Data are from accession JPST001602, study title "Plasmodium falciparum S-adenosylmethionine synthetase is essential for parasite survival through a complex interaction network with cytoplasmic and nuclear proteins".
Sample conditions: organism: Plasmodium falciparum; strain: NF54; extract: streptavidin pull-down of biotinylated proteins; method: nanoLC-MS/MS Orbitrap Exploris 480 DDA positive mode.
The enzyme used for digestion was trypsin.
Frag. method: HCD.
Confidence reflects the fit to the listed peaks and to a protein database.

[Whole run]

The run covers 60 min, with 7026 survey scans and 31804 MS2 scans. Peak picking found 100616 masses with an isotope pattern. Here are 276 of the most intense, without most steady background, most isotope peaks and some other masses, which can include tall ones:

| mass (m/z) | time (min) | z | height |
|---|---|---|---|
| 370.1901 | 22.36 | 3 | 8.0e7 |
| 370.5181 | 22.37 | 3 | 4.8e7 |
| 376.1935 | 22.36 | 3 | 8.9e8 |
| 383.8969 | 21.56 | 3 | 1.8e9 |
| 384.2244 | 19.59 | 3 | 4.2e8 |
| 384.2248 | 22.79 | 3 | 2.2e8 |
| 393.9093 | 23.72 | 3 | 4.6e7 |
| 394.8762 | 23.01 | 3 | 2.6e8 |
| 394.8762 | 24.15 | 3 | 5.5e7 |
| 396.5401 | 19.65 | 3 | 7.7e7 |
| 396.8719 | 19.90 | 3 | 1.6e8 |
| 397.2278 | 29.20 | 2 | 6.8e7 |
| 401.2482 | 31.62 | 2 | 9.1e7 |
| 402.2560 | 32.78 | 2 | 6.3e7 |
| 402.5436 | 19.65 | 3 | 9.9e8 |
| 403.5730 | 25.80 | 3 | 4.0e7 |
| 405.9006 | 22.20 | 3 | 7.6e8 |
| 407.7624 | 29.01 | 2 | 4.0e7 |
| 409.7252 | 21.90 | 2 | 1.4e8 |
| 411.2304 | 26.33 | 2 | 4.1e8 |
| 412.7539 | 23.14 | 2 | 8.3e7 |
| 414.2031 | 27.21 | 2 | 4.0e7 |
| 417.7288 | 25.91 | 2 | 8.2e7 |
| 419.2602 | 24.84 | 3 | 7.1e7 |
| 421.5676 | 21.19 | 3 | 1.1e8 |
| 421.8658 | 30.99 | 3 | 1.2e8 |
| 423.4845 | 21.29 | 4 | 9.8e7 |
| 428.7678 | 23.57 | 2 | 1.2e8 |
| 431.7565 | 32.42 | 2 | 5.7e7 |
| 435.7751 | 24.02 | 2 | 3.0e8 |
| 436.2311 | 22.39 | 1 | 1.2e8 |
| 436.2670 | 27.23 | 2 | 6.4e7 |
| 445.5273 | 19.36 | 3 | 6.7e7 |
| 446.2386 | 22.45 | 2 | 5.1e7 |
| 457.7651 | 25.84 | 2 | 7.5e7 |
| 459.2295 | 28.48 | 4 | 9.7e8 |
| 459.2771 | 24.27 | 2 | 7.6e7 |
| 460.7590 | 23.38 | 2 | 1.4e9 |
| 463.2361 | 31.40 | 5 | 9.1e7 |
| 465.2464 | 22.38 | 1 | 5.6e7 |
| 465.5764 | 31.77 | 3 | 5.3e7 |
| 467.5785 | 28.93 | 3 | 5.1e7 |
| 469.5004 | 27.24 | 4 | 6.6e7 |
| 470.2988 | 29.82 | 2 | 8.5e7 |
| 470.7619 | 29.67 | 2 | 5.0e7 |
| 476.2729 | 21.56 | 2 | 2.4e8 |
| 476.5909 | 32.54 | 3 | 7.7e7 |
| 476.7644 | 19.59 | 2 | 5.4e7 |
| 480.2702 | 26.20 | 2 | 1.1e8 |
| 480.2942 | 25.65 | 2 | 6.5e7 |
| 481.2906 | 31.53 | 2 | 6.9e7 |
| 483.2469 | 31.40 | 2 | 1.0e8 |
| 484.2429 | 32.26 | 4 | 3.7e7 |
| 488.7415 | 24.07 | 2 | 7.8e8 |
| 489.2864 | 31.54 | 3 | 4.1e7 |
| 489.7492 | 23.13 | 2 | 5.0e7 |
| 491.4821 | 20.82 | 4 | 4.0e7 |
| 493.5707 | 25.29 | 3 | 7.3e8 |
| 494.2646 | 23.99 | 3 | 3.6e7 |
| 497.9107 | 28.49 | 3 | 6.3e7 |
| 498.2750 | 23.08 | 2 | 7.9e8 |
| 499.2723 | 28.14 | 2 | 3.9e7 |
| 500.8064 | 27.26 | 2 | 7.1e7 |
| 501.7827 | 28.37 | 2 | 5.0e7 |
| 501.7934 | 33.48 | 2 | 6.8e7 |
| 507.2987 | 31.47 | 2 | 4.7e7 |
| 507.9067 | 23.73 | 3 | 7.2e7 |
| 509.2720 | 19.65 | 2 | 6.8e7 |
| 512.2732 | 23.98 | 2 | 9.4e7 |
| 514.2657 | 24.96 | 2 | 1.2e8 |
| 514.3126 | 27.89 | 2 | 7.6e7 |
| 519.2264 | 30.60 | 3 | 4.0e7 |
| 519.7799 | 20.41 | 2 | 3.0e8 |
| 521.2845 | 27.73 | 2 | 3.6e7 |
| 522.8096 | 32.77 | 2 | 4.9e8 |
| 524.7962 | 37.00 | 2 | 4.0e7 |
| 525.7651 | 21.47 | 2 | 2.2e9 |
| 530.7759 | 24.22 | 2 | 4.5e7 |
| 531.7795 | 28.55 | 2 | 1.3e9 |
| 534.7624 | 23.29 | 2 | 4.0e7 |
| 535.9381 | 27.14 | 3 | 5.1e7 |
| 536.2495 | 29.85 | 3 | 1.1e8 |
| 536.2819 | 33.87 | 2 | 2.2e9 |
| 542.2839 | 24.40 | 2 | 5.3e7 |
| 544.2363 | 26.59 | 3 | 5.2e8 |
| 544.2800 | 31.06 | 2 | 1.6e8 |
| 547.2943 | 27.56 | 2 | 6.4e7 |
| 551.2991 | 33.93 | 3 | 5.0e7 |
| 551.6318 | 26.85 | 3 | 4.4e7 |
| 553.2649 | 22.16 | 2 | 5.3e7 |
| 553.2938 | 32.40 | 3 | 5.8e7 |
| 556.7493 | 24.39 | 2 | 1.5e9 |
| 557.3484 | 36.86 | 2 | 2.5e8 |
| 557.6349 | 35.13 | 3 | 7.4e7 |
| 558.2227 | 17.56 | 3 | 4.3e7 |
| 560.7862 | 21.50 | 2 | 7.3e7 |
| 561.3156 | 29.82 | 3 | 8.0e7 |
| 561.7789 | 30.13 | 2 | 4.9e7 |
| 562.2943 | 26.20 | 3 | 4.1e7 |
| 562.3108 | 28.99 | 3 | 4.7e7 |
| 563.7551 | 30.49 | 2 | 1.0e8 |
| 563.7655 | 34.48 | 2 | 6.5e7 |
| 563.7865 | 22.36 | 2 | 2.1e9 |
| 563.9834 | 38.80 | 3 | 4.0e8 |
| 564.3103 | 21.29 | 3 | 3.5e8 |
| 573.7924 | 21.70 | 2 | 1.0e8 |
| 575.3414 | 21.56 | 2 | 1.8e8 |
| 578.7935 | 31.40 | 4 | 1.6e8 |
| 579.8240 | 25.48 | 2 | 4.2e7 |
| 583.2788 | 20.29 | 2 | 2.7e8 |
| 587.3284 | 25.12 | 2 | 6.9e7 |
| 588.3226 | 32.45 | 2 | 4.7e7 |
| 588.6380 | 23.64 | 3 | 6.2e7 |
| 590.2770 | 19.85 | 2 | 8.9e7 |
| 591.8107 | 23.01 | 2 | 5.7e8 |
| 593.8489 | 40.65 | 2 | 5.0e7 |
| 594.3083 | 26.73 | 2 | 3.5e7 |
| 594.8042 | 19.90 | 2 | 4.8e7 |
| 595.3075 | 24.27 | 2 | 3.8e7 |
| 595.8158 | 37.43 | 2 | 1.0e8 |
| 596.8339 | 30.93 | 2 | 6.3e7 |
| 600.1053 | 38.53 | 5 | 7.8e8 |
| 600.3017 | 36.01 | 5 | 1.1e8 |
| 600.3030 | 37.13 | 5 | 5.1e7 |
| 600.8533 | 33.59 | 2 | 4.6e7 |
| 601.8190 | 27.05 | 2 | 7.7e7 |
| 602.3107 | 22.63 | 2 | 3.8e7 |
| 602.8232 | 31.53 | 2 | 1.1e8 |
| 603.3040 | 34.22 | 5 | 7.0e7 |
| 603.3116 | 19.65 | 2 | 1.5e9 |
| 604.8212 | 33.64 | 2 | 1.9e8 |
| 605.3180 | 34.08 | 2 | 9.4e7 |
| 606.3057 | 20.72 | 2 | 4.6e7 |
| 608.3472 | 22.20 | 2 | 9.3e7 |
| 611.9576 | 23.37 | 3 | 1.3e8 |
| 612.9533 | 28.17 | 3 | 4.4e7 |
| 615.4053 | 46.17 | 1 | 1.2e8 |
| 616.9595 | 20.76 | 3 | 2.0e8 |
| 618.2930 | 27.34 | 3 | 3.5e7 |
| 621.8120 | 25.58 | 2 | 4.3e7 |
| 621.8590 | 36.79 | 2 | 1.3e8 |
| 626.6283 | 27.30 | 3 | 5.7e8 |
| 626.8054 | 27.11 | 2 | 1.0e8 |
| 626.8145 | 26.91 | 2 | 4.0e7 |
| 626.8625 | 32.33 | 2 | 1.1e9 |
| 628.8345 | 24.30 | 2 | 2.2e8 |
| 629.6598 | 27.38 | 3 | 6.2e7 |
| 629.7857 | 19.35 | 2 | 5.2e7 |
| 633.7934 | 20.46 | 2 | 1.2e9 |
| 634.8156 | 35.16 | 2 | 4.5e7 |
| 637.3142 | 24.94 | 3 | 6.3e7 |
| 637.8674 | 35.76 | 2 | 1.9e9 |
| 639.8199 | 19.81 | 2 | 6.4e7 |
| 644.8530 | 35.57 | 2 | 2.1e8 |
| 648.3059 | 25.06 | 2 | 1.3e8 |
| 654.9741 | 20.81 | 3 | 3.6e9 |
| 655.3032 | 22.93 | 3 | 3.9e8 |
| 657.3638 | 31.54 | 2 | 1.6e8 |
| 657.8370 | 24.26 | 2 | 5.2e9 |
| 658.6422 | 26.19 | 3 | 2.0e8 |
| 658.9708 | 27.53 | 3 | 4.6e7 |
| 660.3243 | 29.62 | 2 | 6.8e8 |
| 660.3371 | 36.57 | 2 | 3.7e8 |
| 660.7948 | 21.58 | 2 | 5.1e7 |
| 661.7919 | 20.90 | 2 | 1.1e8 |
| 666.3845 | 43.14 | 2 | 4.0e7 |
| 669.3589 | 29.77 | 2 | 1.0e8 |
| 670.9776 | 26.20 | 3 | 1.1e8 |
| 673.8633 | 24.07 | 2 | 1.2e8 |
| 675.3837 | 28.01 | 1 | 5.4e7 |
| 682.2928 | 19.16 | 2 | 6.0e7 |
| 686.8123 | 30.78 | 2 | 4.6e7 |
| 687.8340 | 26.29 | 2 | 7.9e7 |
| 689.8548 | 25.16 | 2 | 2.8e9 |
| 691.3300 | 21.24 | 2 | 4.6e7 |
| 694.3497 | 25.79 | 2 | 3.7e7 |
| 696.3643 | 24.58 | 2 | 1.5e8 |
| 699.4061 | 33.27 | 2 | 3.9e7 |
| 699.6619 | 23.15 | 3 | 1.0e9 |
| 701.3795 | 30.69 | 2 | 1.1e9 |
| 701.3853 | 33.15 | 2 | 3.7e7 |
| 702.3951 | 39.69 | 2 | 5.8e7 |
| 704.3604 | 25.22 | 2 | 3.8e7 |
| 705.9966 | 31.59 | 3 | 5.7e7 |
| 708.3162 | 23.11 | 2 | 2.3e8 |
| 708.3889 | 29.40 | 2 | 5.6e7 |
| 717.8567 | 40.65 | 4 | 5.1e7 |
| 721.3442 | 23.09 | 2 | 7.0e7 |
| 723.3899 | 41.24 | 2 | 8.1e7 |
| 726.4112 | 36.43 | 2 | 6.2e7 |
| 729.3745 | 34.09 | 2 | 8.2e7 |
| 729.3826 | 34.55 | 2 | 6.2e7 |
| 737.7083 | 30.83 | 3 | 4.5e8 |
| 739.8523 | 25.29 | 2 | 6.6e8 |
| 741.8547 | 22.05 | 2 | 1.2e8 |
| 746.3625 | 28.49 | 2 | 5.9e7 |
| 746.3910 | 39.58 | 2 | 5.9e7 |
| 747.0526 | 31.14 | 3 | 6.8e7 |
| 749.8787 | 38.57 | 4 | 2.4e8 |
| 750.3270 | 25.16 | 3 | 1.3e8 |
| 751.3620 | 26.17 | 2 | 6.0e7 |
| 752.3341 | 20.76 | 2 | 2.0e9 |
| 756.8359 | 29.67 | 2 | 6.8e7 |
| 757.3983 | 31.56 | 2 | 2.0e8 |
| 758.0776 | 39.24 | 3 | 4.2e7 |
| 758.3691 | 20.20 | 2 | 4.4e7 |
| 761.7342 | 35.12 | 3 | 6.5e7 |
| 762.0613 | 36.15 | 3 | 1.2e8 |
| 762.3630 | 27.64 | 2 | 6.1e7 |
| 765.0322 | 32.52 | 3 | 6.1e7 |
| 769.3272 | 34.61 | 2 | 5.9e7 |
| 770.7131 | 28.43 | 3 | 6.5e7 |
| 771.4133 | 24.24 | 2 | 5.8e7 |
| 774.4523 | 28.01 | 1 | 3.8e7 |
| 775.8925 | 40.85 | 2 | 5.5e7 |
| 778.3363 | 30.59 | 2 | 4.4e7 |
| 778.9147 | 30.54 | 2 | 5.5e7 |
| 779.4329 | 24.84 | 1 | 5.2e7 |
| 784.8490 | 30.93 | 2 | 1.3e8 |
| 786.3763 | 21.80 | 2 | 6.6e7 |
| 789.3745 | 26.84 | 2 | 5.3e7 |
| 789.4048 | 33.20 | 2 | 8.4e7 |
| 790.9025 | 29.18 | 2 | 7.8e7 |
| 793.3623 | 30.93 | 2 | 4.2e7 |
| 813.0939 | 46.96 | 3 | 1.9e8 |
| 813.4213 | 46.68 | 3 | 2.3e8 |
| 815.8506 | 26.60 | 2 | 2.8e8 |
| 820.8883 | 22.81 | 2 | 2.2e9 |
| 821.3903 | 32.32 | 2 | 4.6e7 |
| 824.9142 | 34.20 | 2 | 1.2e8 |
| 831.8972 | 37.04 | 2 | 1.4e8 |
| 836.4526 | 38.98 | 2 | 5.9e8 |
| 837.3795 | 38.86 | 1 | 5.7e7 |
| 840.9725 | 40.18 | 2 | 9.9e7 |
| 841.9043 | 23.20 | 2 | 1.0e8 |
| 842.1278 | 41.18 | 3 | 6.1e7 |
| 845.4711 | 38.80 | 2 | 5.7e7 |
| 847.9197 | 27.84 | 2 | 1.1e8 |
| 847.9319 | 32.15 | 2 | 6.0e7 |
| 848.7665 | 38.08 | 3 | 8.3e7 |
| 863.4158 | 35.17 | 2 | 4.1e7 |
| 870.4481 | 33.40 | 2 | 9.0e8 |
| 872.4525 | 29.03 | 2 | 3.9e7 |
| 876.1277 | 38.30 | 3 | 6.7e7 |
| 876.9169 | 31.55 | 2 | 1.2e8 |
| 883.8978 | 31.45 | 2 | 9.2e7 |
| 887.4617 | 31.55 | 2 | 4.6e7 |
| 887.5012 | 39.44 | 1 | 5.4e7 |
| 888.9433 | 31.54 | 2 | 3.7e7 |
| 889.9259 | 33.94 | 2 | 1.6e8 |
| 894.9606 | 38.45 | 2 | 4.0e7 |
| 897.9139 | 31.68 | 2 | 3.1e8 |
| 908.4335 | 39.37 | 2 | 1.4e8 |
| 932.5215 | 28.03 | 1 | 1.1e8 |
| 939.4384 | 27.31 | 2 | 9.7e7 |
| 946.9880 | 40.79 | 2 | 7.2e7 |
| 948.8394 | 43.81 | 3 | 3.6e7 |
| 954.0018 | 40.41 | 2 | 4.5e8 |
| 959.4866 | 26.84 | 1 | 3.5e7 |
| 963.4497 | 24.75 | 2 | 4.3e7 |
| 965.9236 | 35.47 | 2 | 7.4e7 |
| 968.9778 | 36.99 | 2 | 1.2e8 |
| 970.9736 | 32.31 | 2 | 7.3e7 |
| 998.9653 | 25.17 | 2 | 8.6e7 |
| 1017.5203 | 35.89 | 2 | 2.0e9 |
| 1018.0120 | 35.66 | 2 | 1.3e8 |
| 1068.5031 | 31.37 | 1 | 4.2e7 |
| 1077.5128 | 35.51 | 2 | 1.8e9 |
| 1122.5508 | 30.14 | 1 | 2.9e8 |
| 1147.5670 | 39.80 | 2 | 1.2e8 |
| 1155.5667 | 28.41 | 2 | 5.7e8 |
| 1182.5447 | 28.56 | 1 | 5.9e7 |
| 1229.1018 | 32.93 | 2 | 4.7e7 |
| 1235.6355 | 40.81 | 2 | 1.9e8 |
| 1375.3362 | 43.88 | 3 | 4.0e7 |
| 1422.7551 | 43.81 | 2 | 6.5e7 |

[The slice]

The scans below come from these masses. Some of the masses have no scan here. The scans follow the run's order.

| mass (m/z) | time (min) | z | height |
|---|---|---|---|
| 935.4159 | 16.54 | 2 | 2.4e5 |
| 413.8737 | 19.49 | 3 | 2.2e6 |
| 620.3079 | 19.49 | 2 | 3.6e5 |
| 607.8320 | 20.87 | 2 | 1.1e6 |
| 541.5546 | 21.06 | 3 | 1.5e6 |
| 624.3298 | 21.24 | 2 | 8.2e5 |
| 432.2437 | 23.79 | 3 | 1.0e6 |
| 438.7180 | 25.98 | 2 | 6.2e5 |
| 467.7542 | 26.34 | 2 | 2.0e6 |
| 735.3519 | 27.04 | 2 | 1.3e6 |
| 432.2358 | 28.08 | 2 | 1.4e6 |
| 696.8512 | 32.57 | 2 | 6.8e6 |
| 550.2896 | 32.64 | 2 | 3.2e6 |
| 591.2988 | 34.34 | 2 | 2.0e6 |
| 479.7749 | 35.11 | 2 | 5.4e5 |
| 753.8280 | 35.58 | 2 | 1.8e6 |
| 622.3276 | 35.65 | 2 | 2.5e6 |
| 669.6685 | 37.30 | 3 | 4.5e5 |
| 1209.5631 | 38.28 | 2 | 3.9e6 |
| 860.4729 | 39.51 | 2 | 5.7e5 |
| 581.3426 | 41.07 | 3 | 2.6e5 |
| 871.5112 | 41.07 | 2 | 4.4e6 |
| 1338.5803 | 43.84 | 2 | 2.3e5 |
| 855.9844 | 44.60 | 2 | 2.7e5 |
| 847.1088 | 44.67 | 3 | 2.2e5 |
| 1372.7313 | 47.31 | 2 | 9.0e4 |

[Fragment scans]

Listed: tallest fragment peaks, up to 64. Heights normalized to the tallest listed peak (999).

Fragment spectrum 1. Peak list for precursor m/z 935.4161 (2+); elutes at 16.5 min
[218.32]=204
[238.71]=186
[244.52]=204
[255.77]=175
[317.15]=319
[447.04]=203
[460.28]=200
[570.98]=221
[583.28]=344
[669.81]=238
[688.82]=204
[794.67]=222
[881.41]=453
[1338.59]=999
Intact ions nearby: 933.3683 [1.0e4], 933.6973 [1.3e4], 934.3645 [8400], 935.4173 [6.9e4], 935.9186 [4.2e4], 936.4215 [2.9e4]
Peptide matches: {"STGASQPGSSEPSNPVSSGH": 0.60}
Fragment ions:
- y6, 583.28
- y9, 881.41
- y14, 1338.59
- b4, 317.15

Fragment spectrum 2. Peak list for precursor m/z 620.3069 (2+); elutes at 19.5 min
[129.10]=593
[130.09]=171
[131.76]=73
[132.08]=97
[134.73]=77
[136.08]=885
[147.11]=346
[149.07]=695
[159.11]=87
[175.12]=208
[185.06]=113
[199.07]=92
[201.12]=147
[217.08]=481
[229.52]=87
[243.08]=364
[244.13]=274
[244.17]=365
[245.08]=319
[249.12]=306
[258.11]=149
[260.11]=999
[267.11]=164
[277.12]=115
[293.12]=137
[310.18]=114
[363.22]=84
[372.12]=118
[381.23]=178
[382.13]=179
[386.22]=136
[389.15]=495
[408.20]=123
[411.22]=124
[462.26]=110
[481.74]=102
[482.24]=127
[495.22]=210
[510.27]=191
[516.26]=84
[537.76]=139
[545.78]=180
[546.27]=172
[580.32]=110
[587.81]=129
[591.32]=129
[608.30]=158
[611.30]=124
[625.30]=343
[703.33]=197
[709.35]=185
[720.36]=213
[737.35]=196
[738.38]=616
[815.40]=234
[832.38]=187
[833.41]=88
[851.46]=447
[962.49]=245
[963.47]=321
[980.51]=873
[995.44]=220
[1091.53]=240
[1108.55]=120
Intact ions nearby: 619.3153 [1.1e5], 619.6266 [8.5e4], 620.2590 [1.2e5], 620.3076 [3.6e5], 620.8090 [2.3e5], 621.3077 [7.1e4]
Peptide matches: {"MQEIIDEHPK": 0.99}
Fragment ions:
- y1, 147.11
- y2, 244.17
- y3, 381.23
- y4, 510.27
- y5, 625.30
- y6, 738.38
- y7, 851.46
- y8, 980.51
- y9, 1108.55
- b2, 260.11
- b3, 389.15
- y1-H2O, 129.10
- y1-NH3, 130.09
- y8-H2O, 962.49
- y8-NH3, 963.47
- y8-NH3++, 482.24
- y9-NH3, 1091.53
- y9-H2O++, 545.78
- y9-NH3++, 546.27
- b2-NH3, 243.08
- b3-NH3, 372.12
- parent-H2O++, 611.30
- internal QE, 258.11
- internal EH, 267.11
- internal DEH, 382.13
- internal IDEH, 495.22
Another precursor seems to contribute: DEYEYETYK, 2+, precursor 620.26. Ions: b2 245.08, y2 310.18, y3 411.22, y5 703.33, y6 832.38, y7 995.44

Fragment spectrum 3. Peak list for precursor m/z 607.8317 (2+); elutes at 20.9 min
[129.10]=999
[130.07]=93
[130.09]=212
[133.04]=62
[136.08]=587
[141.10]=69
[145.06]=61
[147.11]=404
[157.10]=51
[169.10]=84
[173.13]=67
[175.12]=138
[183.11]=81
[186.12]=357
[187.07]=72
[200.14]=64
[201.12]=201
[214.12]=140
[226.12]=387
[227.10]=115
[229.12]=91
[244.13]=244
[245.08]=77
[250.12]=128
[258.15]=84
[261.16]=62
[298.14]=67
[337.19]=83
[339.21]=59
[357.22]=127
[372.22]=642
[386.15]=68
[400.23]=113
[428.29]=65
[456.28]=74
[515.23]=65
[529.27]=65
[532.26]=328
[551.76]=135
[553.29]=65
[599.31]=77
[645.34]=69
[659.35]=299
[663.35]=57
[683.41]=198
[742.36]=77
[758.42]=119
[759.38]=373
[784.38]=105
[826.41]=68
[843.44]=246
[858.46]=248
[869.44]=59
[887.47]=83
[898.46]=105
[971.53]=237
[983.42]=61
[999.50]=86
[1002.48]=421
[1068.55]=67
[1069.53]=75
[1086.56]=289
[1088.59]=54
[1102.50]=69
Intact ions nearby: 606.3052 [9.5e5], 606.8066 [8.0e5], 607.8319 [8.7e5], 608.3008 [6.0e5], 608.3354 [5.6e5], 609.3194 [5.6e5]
Peptide matches: {"KDLVNIC[+57.0215]PQK": 0.99}
Fragment ions:
- y1, 147.11
- y3, 372.22
- y4, 532.26
- y5, 645.34
- y6, 759.38
- y7, 858.46
- y8, 971.53
- y9, 1086.56
- b2, 244.13
- b3, 357.22
- b4, 456.28
- b6, 683.41
- b7, 843.44
- b9, 1068.55
- y1-H2O, 129.10
- y1-NH3, 130.09
- y2-NH3, 258.15
- y4-NH3, 515.23
- y6-NH3, 742.36
- y9-NH3, 1069.53
- b2-H2O, 226.12
- b2-NH3, 227.10
- b7-NH3, 826.41
- a4, 428.29
- internal VN-CO, 186.12
- internal DL-CO, 201.12
- internal VN, 214.12
- internal DL, 229.12
- internal C[+57.0215]PQ, 386.15
- immonium C(cam), 133.04

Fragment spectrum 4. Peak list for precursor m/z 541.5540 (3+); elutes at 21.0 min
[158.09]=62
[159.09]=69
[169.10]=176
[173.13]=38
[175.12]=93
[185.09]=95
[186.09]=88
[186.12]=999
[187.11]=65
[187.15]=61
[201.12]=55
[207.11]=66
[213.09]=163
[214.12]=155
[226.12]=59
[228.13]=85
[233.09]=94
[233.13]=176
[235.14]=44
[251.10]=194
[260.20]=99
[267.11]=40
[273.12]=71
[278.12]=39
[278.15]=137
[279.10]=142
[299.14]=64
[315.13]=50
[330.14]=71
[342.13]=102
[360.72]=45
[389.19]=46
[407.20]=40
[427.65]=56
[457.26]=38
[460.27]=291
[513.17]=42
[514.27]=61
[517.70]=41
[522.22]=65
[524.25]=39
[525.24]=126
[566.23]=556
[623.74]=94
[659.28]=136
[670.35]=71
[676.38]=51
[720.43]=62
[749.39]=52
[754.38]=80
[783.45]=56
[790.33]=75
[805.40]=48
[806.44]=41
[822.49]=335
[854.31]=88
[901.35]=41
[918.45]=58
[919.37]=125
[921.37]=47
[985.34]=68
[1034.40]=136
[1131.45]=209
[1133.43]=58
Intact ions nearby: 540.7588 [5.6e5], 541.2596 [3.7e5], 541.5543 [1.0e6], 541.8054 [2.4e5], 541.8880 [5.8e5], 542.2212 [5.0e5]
Peptide matches: {"NVYDPDEMHDEMK": 0.99}
Fragment ions:
- y2, 278.15
- y3, 407.20
- y4, 522.22
- y5++, 330.14
- y6, 790.33
- y7, 919.37
- y8, 1034.40
- y8++, 517.70
- y9, 1131.45
- y9++, 566.23
- y10++, 623.74
- b2, 214.12
- y3-H2O, 389.19
- a2, 186.12
- internal DP-CO, 185.09
- internal DP, 213.09
- internal YD-CO, 251.10
- internal YD, 279.10
- internal PDE, 342.13
- internal DEMH, 513.17

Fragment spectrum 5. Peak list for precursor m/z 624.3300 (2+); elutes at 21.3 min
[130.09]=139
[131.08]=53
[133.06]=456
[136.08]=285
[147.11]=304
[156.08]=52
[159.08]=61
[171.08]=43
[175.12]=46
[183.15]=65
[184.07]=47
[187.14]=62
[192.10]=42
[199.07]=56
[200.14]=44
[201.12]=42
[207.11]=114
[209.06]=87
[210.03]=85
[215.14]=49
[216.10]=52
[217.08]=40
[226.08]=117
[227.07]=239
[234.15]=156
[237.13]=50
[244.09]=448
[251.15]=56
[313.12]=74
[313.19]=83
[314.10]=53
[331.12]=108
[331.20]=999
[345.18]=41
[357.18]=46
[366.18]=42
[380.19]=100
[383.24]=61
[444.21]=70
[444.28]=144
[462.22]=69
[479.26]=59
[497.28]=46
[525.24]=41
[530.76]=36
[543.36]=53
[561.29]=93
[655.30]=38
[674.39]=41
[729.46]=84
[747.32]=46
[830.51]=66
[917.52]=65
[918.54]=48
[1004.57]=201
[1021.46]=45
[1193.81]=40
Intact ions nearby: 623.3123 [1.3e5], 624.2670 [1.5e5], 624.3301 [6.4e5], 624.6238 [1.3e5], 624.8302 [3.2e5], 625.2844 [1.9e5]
Peptide matches: {"DQSSTSVVIPSK": 0.99}
Fragment ions:
- y1, 147.11
- y2, 234.15
- y3, 331.20
- y4, 444.28
- y5, 543.36
- y7, 729.46
- y8, 830.51
- y9, 917.52
- y10, 1004.57
- b2, 244.09
- b3, 331.12
- y1-NH3, 130.09
- y3-H2O, 313.19
- b2-H2O, 226.08
- b2-NH3, 227.07
- b3-H2O, 313.12
- b3-NH3, 314.10
- a2, 216.10

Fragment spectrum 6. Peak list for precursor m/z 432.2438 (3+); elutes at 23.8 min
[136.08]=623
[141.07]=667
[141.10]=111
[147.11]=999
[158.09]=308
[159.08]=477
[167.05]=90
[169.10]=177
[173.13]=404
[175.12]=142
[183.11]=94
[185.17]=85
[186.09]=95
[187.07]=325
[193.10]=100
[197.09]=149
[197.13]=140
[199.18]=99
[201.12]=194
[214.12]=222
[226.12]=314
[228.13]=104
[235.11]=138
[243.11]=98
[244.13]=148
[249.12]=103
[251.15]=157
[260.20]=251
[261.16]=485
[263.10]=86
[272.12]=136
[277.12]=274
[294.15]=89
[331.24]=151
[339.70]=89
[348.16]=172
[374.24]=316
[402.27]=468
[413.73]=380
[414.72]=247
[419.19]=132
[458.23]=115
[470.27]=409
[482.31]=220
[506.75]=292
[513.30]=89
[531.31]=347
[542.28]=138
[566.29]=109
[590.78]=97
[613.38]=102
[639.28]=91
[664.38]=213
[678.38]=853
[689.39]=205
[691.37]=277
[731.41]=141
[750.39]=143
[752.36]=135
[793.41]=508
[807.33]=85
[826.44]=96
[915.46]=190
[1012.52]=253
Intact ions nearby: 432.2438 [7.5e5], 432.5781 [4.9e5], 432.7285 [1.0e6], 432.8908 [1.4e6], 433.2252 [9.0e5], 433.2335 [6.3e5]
Peptide matches: {"NQILHDSILNK": 0.99}
Fragment ions:
- y1, 147.11
- y2, 261.16
- y3, 374.24
- y6, 689.39
- y7, 826.44
- y7++, 413.73
- y8++, 470.27
- b2, 243.11
- y2-NH3, 244.13
- b10-NH3++, 566.29

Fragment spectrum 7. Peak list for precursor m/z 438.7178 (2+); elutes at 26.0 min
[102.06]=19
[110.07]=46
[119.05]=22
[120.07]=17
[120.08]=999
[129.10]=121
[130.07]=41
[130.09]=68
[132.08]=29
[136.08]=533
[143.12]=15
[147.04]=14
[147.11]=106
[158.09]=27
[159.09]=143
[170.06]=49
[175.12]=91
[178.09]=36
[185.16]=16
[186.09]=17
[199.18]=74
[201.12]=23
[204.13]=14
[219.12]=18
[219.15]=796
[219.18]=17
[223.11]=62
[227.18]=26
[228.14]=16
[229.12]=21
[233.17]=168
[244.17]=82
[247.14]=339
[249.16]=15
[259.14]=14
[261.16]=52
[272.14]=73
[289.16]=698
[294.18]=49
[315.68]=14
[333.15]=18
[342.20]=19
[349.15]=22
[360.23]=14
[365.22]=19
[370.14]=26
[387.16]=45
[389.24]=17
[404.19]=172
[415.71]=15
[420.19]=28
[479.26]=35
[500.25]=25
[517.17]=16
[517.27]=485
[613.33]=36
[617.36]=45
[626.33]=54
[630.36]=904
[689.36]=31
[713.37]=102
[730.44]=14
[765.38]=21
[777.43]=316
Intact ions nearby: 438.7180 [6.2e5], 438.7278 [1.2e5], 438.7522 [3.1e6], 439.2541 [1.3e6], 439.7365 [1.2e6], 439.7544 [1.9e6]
Peptide matches: {"YSFNAFK": 0.99}
Fragment ions:
- y1, 147.11
- y2, 294.18
- y3, 365.22
- y4, 479.26
- y5, 626.33
- y6, 713.37
- y1-H2O, 129.10
- y1-NH3, 130.09
- a2, 223.11
- internal FNA, 333.15
- internal SFN, 349.15
- internal SFNA, 420.19
- immonium F, 120.08
- immonium Y, 136.08
Another precursor seems to contribute: VFIIDNR, 2+, precursor 438.75. Ions: y1 175.12, b2 247.14, y2 289.16, b3 360.23, y3 404.19, y4 517.27, y5 630.36, y6 777.43

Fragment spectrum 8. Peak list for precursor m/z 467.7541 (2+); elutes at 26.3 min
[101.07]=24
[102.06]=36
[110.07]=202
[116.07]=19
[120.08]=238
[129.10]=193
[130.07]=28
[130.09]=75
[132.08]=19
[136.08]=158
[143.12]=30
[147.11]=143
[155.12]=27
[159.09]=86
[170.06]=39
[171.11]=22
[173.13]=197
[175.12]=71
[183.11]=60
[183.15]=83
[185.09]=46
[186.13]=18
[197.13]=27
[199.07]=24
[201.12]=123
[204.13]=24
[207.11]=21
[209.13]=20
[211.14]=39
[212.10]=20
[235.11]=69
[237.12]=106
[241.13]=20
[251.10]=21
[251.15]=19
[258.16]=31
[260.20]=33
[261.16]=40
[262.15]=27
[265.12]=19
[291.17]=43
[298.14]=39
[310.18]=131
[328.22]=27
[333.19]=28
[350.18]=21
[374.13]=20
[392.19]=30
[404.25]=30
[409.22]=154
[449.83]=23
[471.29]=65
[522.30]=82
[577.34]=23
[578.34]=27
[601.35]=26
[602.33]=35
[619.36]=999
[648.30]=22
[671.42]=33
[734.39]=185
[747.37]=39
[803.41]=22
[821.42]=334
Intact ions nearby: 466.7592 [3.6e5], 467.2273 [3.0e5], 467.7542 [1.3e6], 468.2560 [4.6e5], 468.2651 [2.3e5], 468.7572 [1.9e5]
Peptide matches: {"ISDPIFSR": 0.99}
Fragment ions:
- y1, 175.12
- y2, 262.15
- y3, 409.22
- y4, 522.30
- y5, 619.36
- y5++, 310.18
- y6, 734.39
- y7, 821.42
- b2, 201.12
- y3-NH3, 392.19
- y5-H2O, 601.35
- y5-NH3, 602.33
- y7-H2O, 803.41
- b2-H2O, 183.11
- b3-H2O, 298.14
- a2, 173.13
- internal PI-CO, 183.15
- internal FS-CO, 207.11
- internal PI, 211.14
- internal FS, 235.11
- internal IF, 261.16
- immonium F, 120.08

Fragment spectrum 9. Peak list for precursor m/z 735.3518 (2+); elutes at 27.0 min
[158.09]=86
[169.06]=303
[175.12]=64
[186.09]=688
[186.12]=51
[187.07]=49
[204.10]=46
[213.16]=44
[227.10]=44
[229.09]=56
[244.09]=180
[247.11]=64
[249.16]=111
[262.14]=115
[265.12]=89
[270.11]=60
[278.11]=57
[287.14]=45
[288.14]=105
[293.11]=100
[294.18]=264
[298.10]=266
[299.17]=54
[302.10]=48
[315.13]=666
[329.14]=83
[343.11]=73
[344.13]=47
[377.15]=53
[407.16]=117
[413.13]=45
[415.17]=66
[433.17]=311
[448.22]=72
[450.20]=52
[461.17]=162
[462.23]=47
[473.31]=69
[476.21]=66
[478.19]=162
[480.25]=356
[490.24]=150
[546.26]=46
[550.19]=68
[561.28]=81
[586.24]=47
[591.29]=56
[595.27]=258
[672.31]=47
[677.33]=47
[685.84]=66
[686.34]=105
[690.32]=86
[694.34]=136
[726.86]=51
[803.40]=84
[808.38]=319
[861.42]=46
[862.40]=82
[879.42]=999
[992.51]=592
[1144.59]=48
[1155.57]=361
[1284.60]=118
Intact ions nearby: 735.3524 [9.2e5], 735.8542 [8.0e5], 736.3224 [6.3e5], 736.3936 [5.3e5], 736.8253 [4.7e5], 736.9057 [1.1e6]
Peptide matches: {"ANEYIANVDGEFK": 0.99}
Fragment ions:
- y2, 294.18
- y4, 480.25
- y5, 595.27
- y6, 694.34
- y7, 808.38
- y8, 879.42
- y9, 992.51
- y10, 1155.57
- y11, 1284.60
- b2, 186.09
- b3, 315.13
- b4, 478.19
- y4-H2O, 462.23
- y8-H2O, 861.42
- y8-NH3, 862.40
- b2-NH3, 169.06
- b3-NH3, 298.10
- b4-NH3, 461.17
- a2, 158.09
- a3, 287.14
- a4, 450.20
- internal GE, 187.07
- internal NE, 244.09
- internal EY-CO, 265.12
- internal EY, 293.11
- internal IAN, 299.17
- internal DGE, 302.10
- internal NVD, 329.14
- internal NEY, 407.16

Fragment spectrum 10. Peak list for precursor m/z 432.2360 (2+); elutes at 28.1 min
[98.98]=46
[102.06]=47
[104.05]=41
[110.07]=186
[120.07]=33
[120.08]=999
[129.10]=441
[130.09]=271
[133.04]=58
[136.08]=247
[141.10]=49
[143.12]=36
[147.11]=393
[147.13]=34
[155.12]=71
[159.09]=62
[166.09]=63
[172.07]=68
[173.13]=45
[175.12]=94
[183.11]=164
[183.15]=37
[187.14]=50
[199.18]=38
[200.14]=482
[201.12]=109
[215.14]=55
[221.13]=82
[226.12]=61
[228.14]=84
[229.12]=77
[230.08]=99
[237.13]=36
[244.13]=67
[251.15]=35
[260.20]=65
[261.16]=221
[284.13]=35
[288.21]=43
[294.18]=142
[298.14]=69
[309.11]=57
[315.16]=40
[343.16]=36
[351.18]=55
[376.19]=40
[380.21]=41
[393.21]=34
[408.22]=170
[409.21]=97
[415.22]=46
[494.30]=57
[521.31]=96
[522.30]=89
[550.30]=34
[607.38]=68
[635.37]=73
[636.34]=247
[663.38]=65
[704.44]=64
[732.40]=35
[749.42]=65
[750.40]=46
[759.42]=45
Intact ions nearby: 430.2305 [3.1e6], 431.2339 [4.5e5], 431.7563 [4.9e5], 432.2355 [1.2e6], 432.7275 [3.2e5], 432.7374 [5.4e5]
Peptide matches: {"NLDLFNK": 0.99}
Fragment ions:
- y1, 147.11
- y2, 261.16
- y3, 408.22
- y4, 521.31
- y5, 636.34
- y6, 749.42
- b2, 228.14
- b3, 343.16
- y1-H2O, 129.10
- y1-NH3, 130.09
- y2-NH3, 244.13
- y6-NH3, 732.40
- a2, 200.14
- internal LD-CO, 201.12
- internal LD, 229.12
- internal DLF, 376.19
- immonium F, 120.08

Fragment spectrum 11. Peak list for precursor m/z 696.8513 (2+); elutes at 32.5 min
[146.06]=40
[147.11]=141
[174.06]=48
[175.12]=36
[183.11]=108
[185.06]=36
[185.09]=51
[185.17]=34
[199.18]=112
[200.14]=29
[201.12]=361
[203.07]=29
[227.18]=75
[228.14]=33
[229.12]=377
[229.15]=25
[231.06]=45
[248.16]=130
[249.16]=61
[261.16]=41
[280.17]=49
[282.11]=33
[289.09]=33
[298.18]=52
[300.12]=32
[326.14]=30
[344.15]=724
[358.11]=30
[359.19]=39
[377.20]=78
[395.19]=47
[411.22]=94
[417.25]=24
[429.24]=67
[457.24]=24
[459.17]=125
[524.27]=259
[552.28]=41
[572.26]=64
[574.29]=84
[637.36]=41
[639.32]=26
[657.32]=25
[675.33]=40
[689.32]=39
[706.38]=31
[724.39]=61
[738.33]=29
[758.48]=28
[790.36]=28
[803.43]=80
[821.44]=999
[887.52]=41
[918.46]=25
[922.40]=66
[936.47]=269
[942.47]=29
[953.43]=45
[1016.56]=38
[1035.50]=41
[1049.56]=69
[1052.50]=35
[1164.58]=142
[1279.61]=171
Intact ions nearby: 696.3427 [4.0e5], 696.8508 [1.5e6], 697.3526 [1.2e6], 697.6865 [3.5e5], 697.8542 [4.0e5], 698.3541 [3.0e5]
Peptide matches: {"IDDLDPSIFETK": 0.99}
Fragment ions:
- y1, 147.11
- y2, 248.16
- y3, 377.20
- y4, 524.27
- y5, 637.36
- y6, 724.39
- y7, 821.44
- y7++, 411.22
- y8, 936.47
- y9, 1049.56
- y10, 1164.58
- y11, 1279.61
- b2, 229.12
- b3, 344.15
- b5, 572.26
- y3-H2O, 359.19
- y6-H2O, 706.38
- y7-H2O, 803.43
- y8-H2O, 918.46
- b3-H2O, 326.14
- b7-H2O, 738.33
- a2, 201.12
- internal PS, 185.09
- internal DD-CO, 203.07
- internal DD, 231.06
- internal IF, 261.16
- internal PSI-H2O, 280.17
- internal DPS-H2O, 282.11
- internal PSI, 298.18
- internal DPS, 300.12
- internal DDLD, 459.17
- internal PSIFE, 574.29
- internal PSIFET, 675.33

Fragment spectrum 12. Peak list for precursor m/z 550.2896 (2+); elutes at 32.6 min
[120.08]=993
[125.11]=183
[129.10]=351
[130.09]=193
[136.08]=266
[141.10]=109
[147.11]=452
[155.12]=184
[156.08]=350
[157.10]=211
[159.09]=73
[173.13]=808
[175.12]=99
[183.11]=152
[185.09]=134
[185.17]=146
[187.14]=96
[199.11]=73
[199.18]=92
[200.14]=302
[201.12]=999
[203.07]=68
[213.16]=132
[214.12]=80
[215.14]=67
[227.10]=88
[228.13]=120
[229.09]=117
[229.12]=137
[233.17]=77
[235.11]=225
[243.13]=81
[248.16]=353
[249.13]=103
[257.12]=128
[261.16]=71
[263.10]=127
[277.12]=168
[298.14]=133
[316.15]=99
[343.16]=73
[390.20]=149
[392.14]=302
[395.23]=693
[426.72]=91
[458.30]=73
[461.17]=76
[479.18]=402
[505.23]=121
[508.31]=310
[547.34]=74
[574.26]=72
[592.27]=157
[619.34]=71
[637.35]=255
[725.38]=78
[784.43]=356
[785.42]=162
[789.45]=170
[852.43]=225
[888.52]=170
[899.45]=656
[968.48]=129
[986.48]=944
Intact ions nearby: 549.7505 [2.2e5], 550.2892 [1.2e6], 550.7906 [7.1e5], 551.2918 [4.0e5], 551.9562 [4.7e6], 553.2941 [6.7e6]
Peptide matches: {"LSDFEIFTK": 0.99}
Fragment ions:
- y1, 147.11
- y2, 248.16
- y3, 395.23
- y4, 508.31
- y5, 637.35
- y6, 784.43
- y7, 899.45
- y8, 986.48
- b2, 201.12
- b3, 316.15
- b5, 592.27
- y1-H2O, 129.10
- y1-NH3, 130.09
- y5-H2O, 619.34
- y8-H2O, 968.48
- b2-H2O, 183.11
- b3-H2O, 298.14
- b5-H2O, 574.26
- a2, 173.13
- internal SD, 203.07
- internal EI-CO, 215.14
- internal IF-CO, 233.17
- internal DF-CO, 235.11
- internal EI, 243.13
- internal FT, 249.13
- internal IF, 261.16
- internal DF, 263.10
- internal FE, 277.12
- internal FEI, 390.20
- internal DFE, 392.14
- internal SDFE, 479.18
- internal DFEI, 505.23
- immonium F, 120.08

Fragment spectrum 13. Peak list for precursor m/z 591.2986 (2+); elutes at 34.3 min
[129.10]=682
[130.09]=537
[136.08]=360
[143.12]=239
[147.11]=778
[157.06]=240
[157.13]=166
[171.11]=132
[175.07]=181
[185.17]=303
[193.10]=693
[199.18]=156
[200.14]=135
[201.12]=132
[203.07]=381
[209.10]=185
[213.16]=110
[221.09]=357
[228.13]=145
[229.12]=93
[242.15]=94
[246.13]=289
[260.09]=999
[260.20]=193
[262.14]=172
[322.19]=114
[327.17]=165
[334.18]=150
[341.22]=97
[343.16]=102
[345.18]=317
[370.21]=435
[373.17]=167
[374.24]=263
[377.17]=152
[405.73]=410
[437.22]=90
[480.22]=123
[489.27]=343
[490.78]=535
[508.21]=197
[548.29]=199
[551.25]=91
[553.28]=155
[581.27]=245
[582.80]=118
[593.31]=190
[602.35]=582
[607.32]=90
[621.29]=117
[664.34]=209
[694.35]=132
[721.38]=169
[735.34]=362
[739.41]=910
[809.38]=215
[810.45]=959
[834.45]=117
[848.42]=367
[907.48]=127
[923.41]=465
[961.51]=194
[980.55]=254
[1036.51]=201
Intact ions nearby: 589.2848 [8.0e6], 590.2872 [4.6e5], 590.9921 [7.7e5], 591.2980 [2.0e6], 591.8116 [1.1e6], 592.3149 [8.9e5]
Peptide matches: {"GYLLNLMDDK": 0.99}
Fragment ions:
- y1, 147.11
- y2, 262.14
- y3, 377.17
- y4, 508.21
- y5, 621.29
- y6, 735.34
- y7, 848.42
- y8, 961.51
- b2, 221.09
- b3, 334.18
- y1-H2O, 129.10
- y1-NH3, 130.09
- a2, 193.10
- internal LLN, 341.22
- immonium Y, 136.08

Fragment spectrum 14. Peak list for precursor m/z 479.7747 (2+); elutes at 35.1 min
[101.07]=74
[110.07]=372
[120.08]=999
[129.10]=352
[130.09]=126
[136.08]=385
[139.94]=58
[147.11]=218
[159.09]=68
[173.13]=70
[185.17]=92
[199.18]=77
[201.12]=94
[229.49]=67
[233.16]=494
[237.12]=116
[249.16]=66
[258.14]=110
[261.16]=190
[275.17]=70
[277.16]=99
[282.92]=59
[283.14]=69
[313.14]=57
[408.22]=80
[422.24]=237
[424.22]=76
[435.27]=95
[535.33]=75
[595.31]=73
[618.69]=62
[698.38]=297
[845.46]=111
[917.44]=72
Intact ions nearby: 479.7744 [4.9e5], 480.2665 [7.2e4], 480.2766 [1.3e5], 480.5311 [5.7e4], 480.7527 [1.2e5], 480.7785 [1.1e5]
Peptide matches: {"LFYLFQK": 0.99}
Fragment ions:
- y1, 147.11
- y2, 275.17
- y3, 422.24
- y4, 535.33
- y5, 698.38
- y6, 845.46
- b2, 261.16
- b3, 424.22
- y1-H2O, 129.10
- y1-NH3, 130.09
- y2-NH3, 258.14
- a2, 233.16
- internal YL-CO, 249.16
- internal YL, 277.16
- immonium Q, 101.07
- immonium F, 120.08
- immonium Y, 136.08

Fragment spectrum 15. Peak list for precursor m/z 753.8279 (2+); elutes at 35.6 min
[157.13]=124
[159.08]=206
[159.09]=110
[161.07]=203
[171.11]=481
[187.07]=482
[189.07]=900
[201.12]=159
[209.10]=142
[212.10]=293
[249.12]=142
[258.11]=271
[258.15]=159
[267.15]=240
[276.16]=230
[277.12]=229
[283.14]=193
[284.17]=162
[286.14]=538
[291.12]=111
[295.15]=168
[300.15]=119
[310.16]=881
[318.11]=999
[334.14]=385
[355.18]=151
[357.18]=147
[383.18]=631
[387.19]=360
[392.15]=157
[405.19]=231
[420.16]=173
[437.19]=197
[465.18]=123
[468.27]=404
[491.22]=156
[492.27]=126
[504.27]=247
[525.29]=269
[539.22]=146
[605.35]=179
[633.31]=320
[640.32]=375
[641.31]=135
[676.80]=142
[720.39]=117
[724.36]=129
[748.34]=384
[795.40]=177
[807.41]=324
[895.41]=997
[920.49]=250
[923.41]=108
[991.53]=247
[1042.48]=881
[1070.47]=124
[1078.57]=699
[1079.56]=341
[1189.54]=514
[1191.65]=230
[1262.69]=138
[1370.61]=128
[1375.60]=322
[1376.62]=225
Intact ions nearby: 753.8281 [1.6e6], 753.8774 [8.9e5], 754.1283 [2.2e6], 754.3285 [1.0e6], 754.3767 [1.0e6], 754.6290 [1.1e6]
Peptide matches: {"MGEFFFDEVEEK": 0.99}
Fragment ions:
- y2, 276.16
- y3, 405.19
- y4, 504.27
- y5, 633.31
- y6, 748.34
- y7, 895.41
- y8, 1042.48
- y9, 1189.54
- y11, 1375.60
- b2, 189.07
- b3, 318.11
- b4, 465.18
- y2-H2O, 258.15
- y3-H2O, 387.19
- a2, 161.07
- a4, 437.19
- internal GEF, 334.14
- internal FDE, 392.15
Another precursor seems to contribute: VADALTNAVAHVDDM[+15.9949]PNALSALSDLHAHK, 4+, precursor 753.88. Ions: b2 171.11, y2 284.17, b3 286.14, b4 357.18, y4 492.27, y5 605.35, y7 807.41, y8 920.49, y9 991.53, y10 1078.57, y11 1191.65, y12 1262.69

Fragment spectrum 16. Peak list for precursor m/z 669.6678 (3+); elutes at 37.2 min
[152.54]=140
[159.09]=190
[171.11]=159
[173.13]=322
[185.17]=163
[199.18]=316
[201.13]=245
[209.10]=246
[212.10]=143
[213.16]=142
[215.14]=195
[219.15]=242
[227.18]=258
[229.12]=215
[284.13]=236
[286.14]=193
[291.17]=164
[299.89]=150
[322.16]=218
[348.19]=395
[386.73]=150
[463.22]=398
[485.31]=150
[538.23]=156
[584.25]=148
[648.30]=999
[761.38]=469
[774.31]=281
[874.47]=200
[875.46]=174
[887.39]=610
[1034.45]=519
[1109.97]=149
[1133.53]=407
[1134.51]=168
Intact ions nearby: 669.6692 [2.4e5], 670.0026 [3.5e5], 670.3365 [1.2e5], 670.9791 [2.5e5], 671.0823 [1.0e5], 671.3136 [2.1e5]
Peptide matches: {"GHFSESEIFVLLGQN[+0.9840]GSGK": 0.98}
Fragment ions:
- y3, 291.17
- y4, 348.19
- y5, 463.22
- y7, 648.30
- y8, 761.38
- y9, 874.47
- b7, 774.31
- b8, 887.39
- b9, 1034.45
- b10, 1133.53
- internal LG, 171.11
- internal VL-CO, 185.17
- internal LL-CO, 199.18
- internal VL, 213.16
- internal LL, 227.18

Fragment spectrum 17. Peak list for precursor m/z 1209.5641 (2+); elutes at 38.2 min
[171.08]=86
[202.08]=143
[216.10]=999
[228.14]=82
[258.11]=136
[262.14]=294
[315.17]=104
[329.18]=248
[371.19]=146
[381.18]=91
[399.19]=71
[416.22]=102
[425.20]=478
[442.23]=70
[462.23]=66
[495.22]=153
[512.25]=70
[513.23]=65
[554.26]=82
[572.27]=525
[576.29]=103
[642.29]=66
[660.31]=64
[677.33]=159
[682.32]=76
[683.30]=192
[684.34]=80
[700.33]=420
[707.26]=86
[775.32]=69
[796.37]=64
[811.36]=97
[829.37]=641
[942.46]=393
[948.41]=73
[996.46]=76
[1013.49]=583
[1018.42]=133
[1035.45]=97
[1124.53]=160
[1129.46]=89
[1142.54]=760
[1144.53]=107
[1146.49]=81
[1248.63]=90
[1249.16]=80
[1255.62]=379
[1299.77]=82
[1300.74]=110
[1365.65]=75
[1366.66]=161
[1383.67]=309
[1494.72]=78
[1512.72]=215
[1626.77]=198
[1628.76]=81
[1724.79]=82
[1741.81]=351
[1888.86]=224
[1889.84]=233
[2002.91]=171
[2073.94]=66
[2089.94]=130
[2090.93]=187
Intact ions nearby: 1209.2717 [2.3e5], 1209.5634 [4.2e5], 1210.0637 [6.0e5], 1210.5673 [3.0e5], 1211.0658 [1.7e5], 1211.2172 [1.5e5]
Peptide matches: {"TNLSNFDNEQIEALEQFYDK": 0.99}
Fragment ions:
- y2, 262.14
- y3, 425.20
- y4, 572.27
- y5, 700.33
- y6, 829.37
- y7, 942.46
- y8, 1013.49
- y9, 1142.54
- y10, 1255.62
- y11, 1383.67
- y12, 1512.72
- y13, 1626.77
- y14, 1741.81
- y15, 1888.86
- y16, 2002.91
- y17, 2089.94
- b2, 216.10
- b3, 329.18
- b4, 416.22
- b6, 677.33
- b9, 1035.45
- y4-H2O, 554.26
- y5-H2O, 682.32
- y5-NH3, 683.30
- y6-H2O, 811.36
- y8-NH3, 996.46
- y9-H2O, 1124.53
- y11-H2O, 1365.65
- y11-NH3, 1366.66
- y12-H2O, 1494.72
- y14-NH3, 1724.79
- b4-NH3, 399.19
- b5-H2O, 512.25
- b5-NH3, 513.23
- b6-NH3, 660.31
- b7-NH3, 775.32
- b9-NH3, 1018.42
- b10-NH3, 1146.49
- internal SN, 202.08
- internal NL, 228.14
- internal EQ, 258.11
- internal NLS, 315.17
- internal EQI, 371.19
- internal QIEA, 442.23

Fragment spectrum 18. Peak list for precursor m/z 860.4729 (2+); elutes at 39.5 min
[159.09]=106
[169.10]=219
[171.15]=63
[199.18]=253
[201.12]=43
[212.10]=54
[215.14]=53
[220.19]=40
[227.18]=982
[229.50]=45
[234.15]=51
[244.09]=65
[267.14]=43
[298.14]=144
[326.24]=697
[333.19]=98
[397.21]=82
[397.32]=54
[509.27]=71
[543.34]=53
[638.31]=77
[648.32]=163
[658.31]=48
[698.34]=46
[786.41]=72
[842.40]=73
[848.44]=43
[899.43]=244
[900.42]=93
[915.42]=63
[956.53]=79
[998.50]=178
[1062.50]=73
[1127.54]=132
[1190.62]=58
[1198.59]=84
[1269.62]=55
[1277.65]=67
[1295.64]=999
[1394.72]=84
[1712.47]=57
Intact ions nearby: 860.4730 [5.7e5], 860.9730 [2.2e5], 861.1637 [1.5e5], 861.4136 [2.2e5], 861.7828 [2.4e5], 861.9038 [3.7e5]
Peptide matches: {"LLVVPAEVGGFEGAFSK": 0.99}
Fragment ions:
- y2, 234.15
- y5, 509.27
- y6, 638.31
- y8, 842.40
- y9, 899.43
- y10, 998.50
- y11, 1127.54
- y12, 1198.59
- y13, 1295.64
- y13++, 648.32
- y14, 1394.72
- b2, 227.18
- b3, 326.24
- a2, 199.18
- internal PA, 169.10
- internal PAE, 298.14
- internal VPAE, 397.21

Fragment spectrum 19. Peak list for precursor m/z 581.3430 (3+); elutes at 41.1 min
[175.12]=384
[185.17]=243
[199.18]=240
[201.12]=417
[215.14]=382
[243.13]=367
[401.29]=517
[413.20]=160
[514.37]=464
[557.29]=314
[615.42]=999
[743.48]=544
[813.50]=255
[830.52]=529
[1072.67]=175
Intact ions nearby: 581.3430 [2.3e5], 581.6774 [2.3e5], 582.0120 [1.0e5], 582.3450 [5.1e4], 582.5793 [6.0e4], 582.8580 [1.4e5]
Peptide matches: {"LSEQVLELSQTILIR": 0.99}
Fragment ions:
- y1, 175.12
- y3, 401.29
- y4, 514.37
- y5, 615.42
- y6, 743.48
- y7, 830.52
- b2, 201.12
- b5, 557.29
- internal TI, 215.14
- internal LE, 243.13

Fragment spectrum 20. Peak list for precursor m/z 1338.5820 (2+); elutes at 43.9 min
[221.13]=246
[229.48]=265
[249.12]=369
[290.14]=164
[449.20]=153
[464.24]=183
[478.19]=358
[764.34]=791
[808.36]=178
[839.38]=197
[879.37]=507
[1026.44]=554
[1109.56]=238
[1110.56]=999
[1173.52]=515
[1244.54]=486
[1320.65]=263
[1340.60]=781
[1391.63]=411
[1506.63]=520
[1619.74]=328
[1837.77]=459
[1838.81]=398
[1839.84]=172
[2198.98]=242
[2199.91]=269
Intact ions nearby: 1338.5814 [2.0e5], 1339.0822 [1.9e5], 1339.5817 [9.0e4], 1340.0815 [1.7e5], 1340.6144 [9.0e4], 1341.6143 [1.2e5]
Peptide matches: {"FTNDPTYSMLDFAFFDGNETTDK": 0.99}
Fragment ions:
- y4, 464.24
- y7, 764.34
- y8, 879.37
- y9, 1026.44
- y10, 1173.52
- y11, 1244.54
- y12, 1391.63
- y13, 1506.63
- y14, 1619.74
- y16, 1837.77
- y19, 2198.98
- b2, 249.12
- b4, 478.19
- a2, 221.13

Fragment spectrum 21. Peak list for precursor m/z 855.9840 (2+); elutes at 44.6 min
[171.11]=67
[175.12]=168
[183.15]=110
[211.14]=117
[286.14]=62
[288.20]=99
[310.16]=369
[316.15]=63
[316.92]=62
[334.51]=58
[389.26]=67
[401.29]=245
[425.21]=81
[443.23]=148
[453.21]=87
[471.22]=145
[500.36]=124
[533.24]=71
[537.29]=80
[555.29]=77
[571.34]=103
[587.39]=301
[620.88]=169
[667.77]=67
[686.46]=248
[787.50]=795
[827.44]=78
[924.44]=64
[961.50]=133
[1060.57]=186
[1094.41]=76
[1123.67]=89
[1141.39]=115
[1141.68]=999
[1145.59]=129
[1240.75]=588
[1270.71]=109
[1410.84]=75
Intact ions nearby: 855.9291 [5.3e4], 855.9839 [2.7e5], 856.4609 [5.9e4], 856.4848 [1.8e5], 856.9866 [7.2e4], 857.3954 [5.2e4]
Peptide matches: {"GGADGLVK[+226.0776]TVSVLLR": 0.90}
Fragment ions:
- y1, 175.12
- y2, 288.20
- y3, 401.29
- y4, 500.36
- y5, 587.39
- y6, 686.46
- y7, 787.50
- y8, 1141.68
- y8++, 571.34
- y9, 1240.75
- y9++, 620.88
- y11, 1410.84
- b6, 471.22
- b8, 924.44
- y8-H2O, 1123.67
- b6-H2O, 453.21
- a6, 443.23
- internal GL, 171.11
- internal DGL, 286.14

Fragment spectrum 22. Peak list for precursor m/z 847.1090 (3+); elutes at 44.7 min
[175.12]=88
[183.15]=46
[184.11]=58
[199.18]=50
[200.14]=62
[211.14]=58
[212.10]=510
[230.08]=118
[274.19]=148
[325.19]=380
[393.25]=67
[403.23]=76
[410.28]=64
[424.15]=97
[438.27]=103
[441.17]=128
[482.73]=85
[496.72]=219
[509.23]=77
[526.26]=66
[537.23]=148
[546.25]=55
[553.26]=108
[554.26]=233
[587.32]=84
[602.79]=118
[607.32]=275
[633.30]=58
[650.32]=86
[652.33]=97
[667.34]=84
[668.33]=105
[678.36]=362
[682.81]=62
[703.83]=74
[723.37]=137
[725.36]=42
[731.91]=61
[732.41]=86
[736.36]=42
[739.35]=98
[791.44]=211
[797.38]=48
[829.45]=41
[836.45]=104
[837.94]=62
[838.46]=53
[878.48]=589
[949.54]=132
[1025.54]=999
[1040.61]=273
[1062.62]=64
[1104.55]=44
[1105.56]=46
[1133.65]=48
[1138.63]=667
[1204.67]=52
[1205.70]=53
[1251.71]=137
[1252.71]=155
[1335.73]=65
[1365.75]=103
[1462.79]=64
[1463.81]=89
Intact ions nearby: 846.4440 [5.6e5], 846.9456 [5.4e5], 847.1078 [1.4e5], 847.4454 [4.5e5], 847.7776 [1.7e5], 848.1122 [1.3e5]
Peptide matches: {"LPDC[+57.0215]ANSPHLVMAAIILAGYDGIK": 0.90}
Fragment ions:
- y6, 652.33
- y7, 723.37
- y8, 836.45
- y9, 949.54
- y10, 1062.62
- y11, 1133.65
- y13, 1335.73
- b2, 211.14
- b9++, 496.72
- b10++, 553.26
- b11++, 602.79
- b13++, 703.83
- b14++, 739.35
- a2, 183.15
Another precursor seems to contribute: DNPNLLFSIAGFEVR, 2+, precursor 846.44. Ions: y1 175.12, b2 230.08, y2 274.19, y3 403.23, b4 441.17, b5 554.26, y5 607.32, b6 667.34, y6 678.36, y7 791.44, y8 878.48, y9 1025.54, y10 1138.63, y11 1251.71, y12 1365.75

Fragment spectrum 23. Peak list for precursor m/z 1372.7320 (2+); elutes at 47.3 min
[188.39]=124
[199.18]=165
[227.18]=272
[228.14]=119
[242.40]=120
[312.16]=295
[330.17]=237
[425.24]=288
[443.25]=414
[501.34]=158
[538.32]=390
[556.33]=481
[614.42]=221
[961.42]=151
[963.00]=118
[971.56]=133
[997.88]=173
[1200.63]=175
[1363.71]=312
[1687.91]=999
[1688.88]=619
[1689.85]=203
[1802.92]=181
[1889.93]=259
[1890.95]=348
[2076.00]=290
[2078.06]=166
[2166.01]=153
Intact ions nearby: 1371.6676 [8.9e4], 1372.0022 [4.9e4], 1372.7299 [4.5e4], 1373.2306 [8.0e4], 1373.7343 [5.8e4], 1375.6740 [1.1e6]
Peptide matches: {"IIIDTLWSDPINYNDELDLQLLK": 0.90}
Fragment ions:
- y4, 501.34
- y5, 614.42
- y10, 1200.63
- y11, 1363.71
- y14, 1687.91
- y15, 1802.92
- y16, 1889.93
- y17, 2076.00
- b2, 227.18
- b5, 556.33
- b5-H2O, 538.32
- a2, 199.18
- internal IDT-H2O, 312.16
- internal IDT, 330.17
- internal IIDT, 443.25

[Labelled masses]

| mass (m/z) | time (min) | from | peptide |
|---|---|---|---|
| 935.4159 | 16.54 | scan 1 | STGASQPGSSEPSNPVSSGH (uncertain) |
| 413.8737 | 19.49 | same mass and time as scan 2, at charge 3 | MQEIIDEHPK |
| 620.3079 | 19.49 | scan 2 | MQEIIDEHPK |
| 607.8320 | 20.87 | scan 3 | KDLVNIC[+57.0215]PQK |
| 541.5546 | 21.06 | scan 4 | NVYDPDEMHDEMK |
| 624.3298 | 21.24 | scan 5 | DQSSTSVVIPSK |
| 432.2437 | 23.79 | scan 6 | NQILHDSILNK |
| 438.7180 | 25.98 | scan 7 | YSFNAFK |
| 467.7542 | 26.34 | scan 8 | ISDPIFSR |
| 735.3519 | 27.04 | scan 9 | ANEYIANVDGEFK |
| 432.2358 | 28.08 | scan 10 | NLDLFNK |
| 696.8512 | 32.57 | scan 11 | IDDLDPSIFETK |
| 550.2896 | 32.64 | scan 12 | LSDFEIFTK |
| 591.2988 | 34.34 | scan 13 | GYLLNLMDDK |
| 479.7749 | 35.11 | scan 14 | LFYLFQK |
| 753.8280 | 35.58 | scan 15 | MGEFFFDEVEEK |
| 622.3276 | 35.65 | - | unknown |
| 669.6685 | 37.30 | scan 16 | GHFSESEIFVLLGQN[+0.9840]GSGK |
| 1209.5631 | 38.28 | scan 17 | TNLSNFDNEQIEALEQFYDK |
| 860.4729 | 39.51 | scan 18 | LLVVPAEVGGFEGAFSK |
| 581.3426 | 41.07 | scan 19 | LSEQVLELSQTILIR |
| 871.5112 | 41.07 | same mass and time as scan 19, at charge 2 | LSEQVLELSQTILIR |
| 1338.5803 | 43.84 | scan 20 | FTNDPTYSMLDFAFFDGNETTDK |
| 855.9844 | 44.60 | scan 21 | GGADGLVK[+226.0776]TVSVLLR |
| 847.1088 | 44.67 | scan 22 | LPDC[+57.0215]ANSPHLVMAAIILAGYDGIK |
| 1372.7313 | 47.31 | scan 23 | IIIDTLWSDPINYNDELDLQLLK |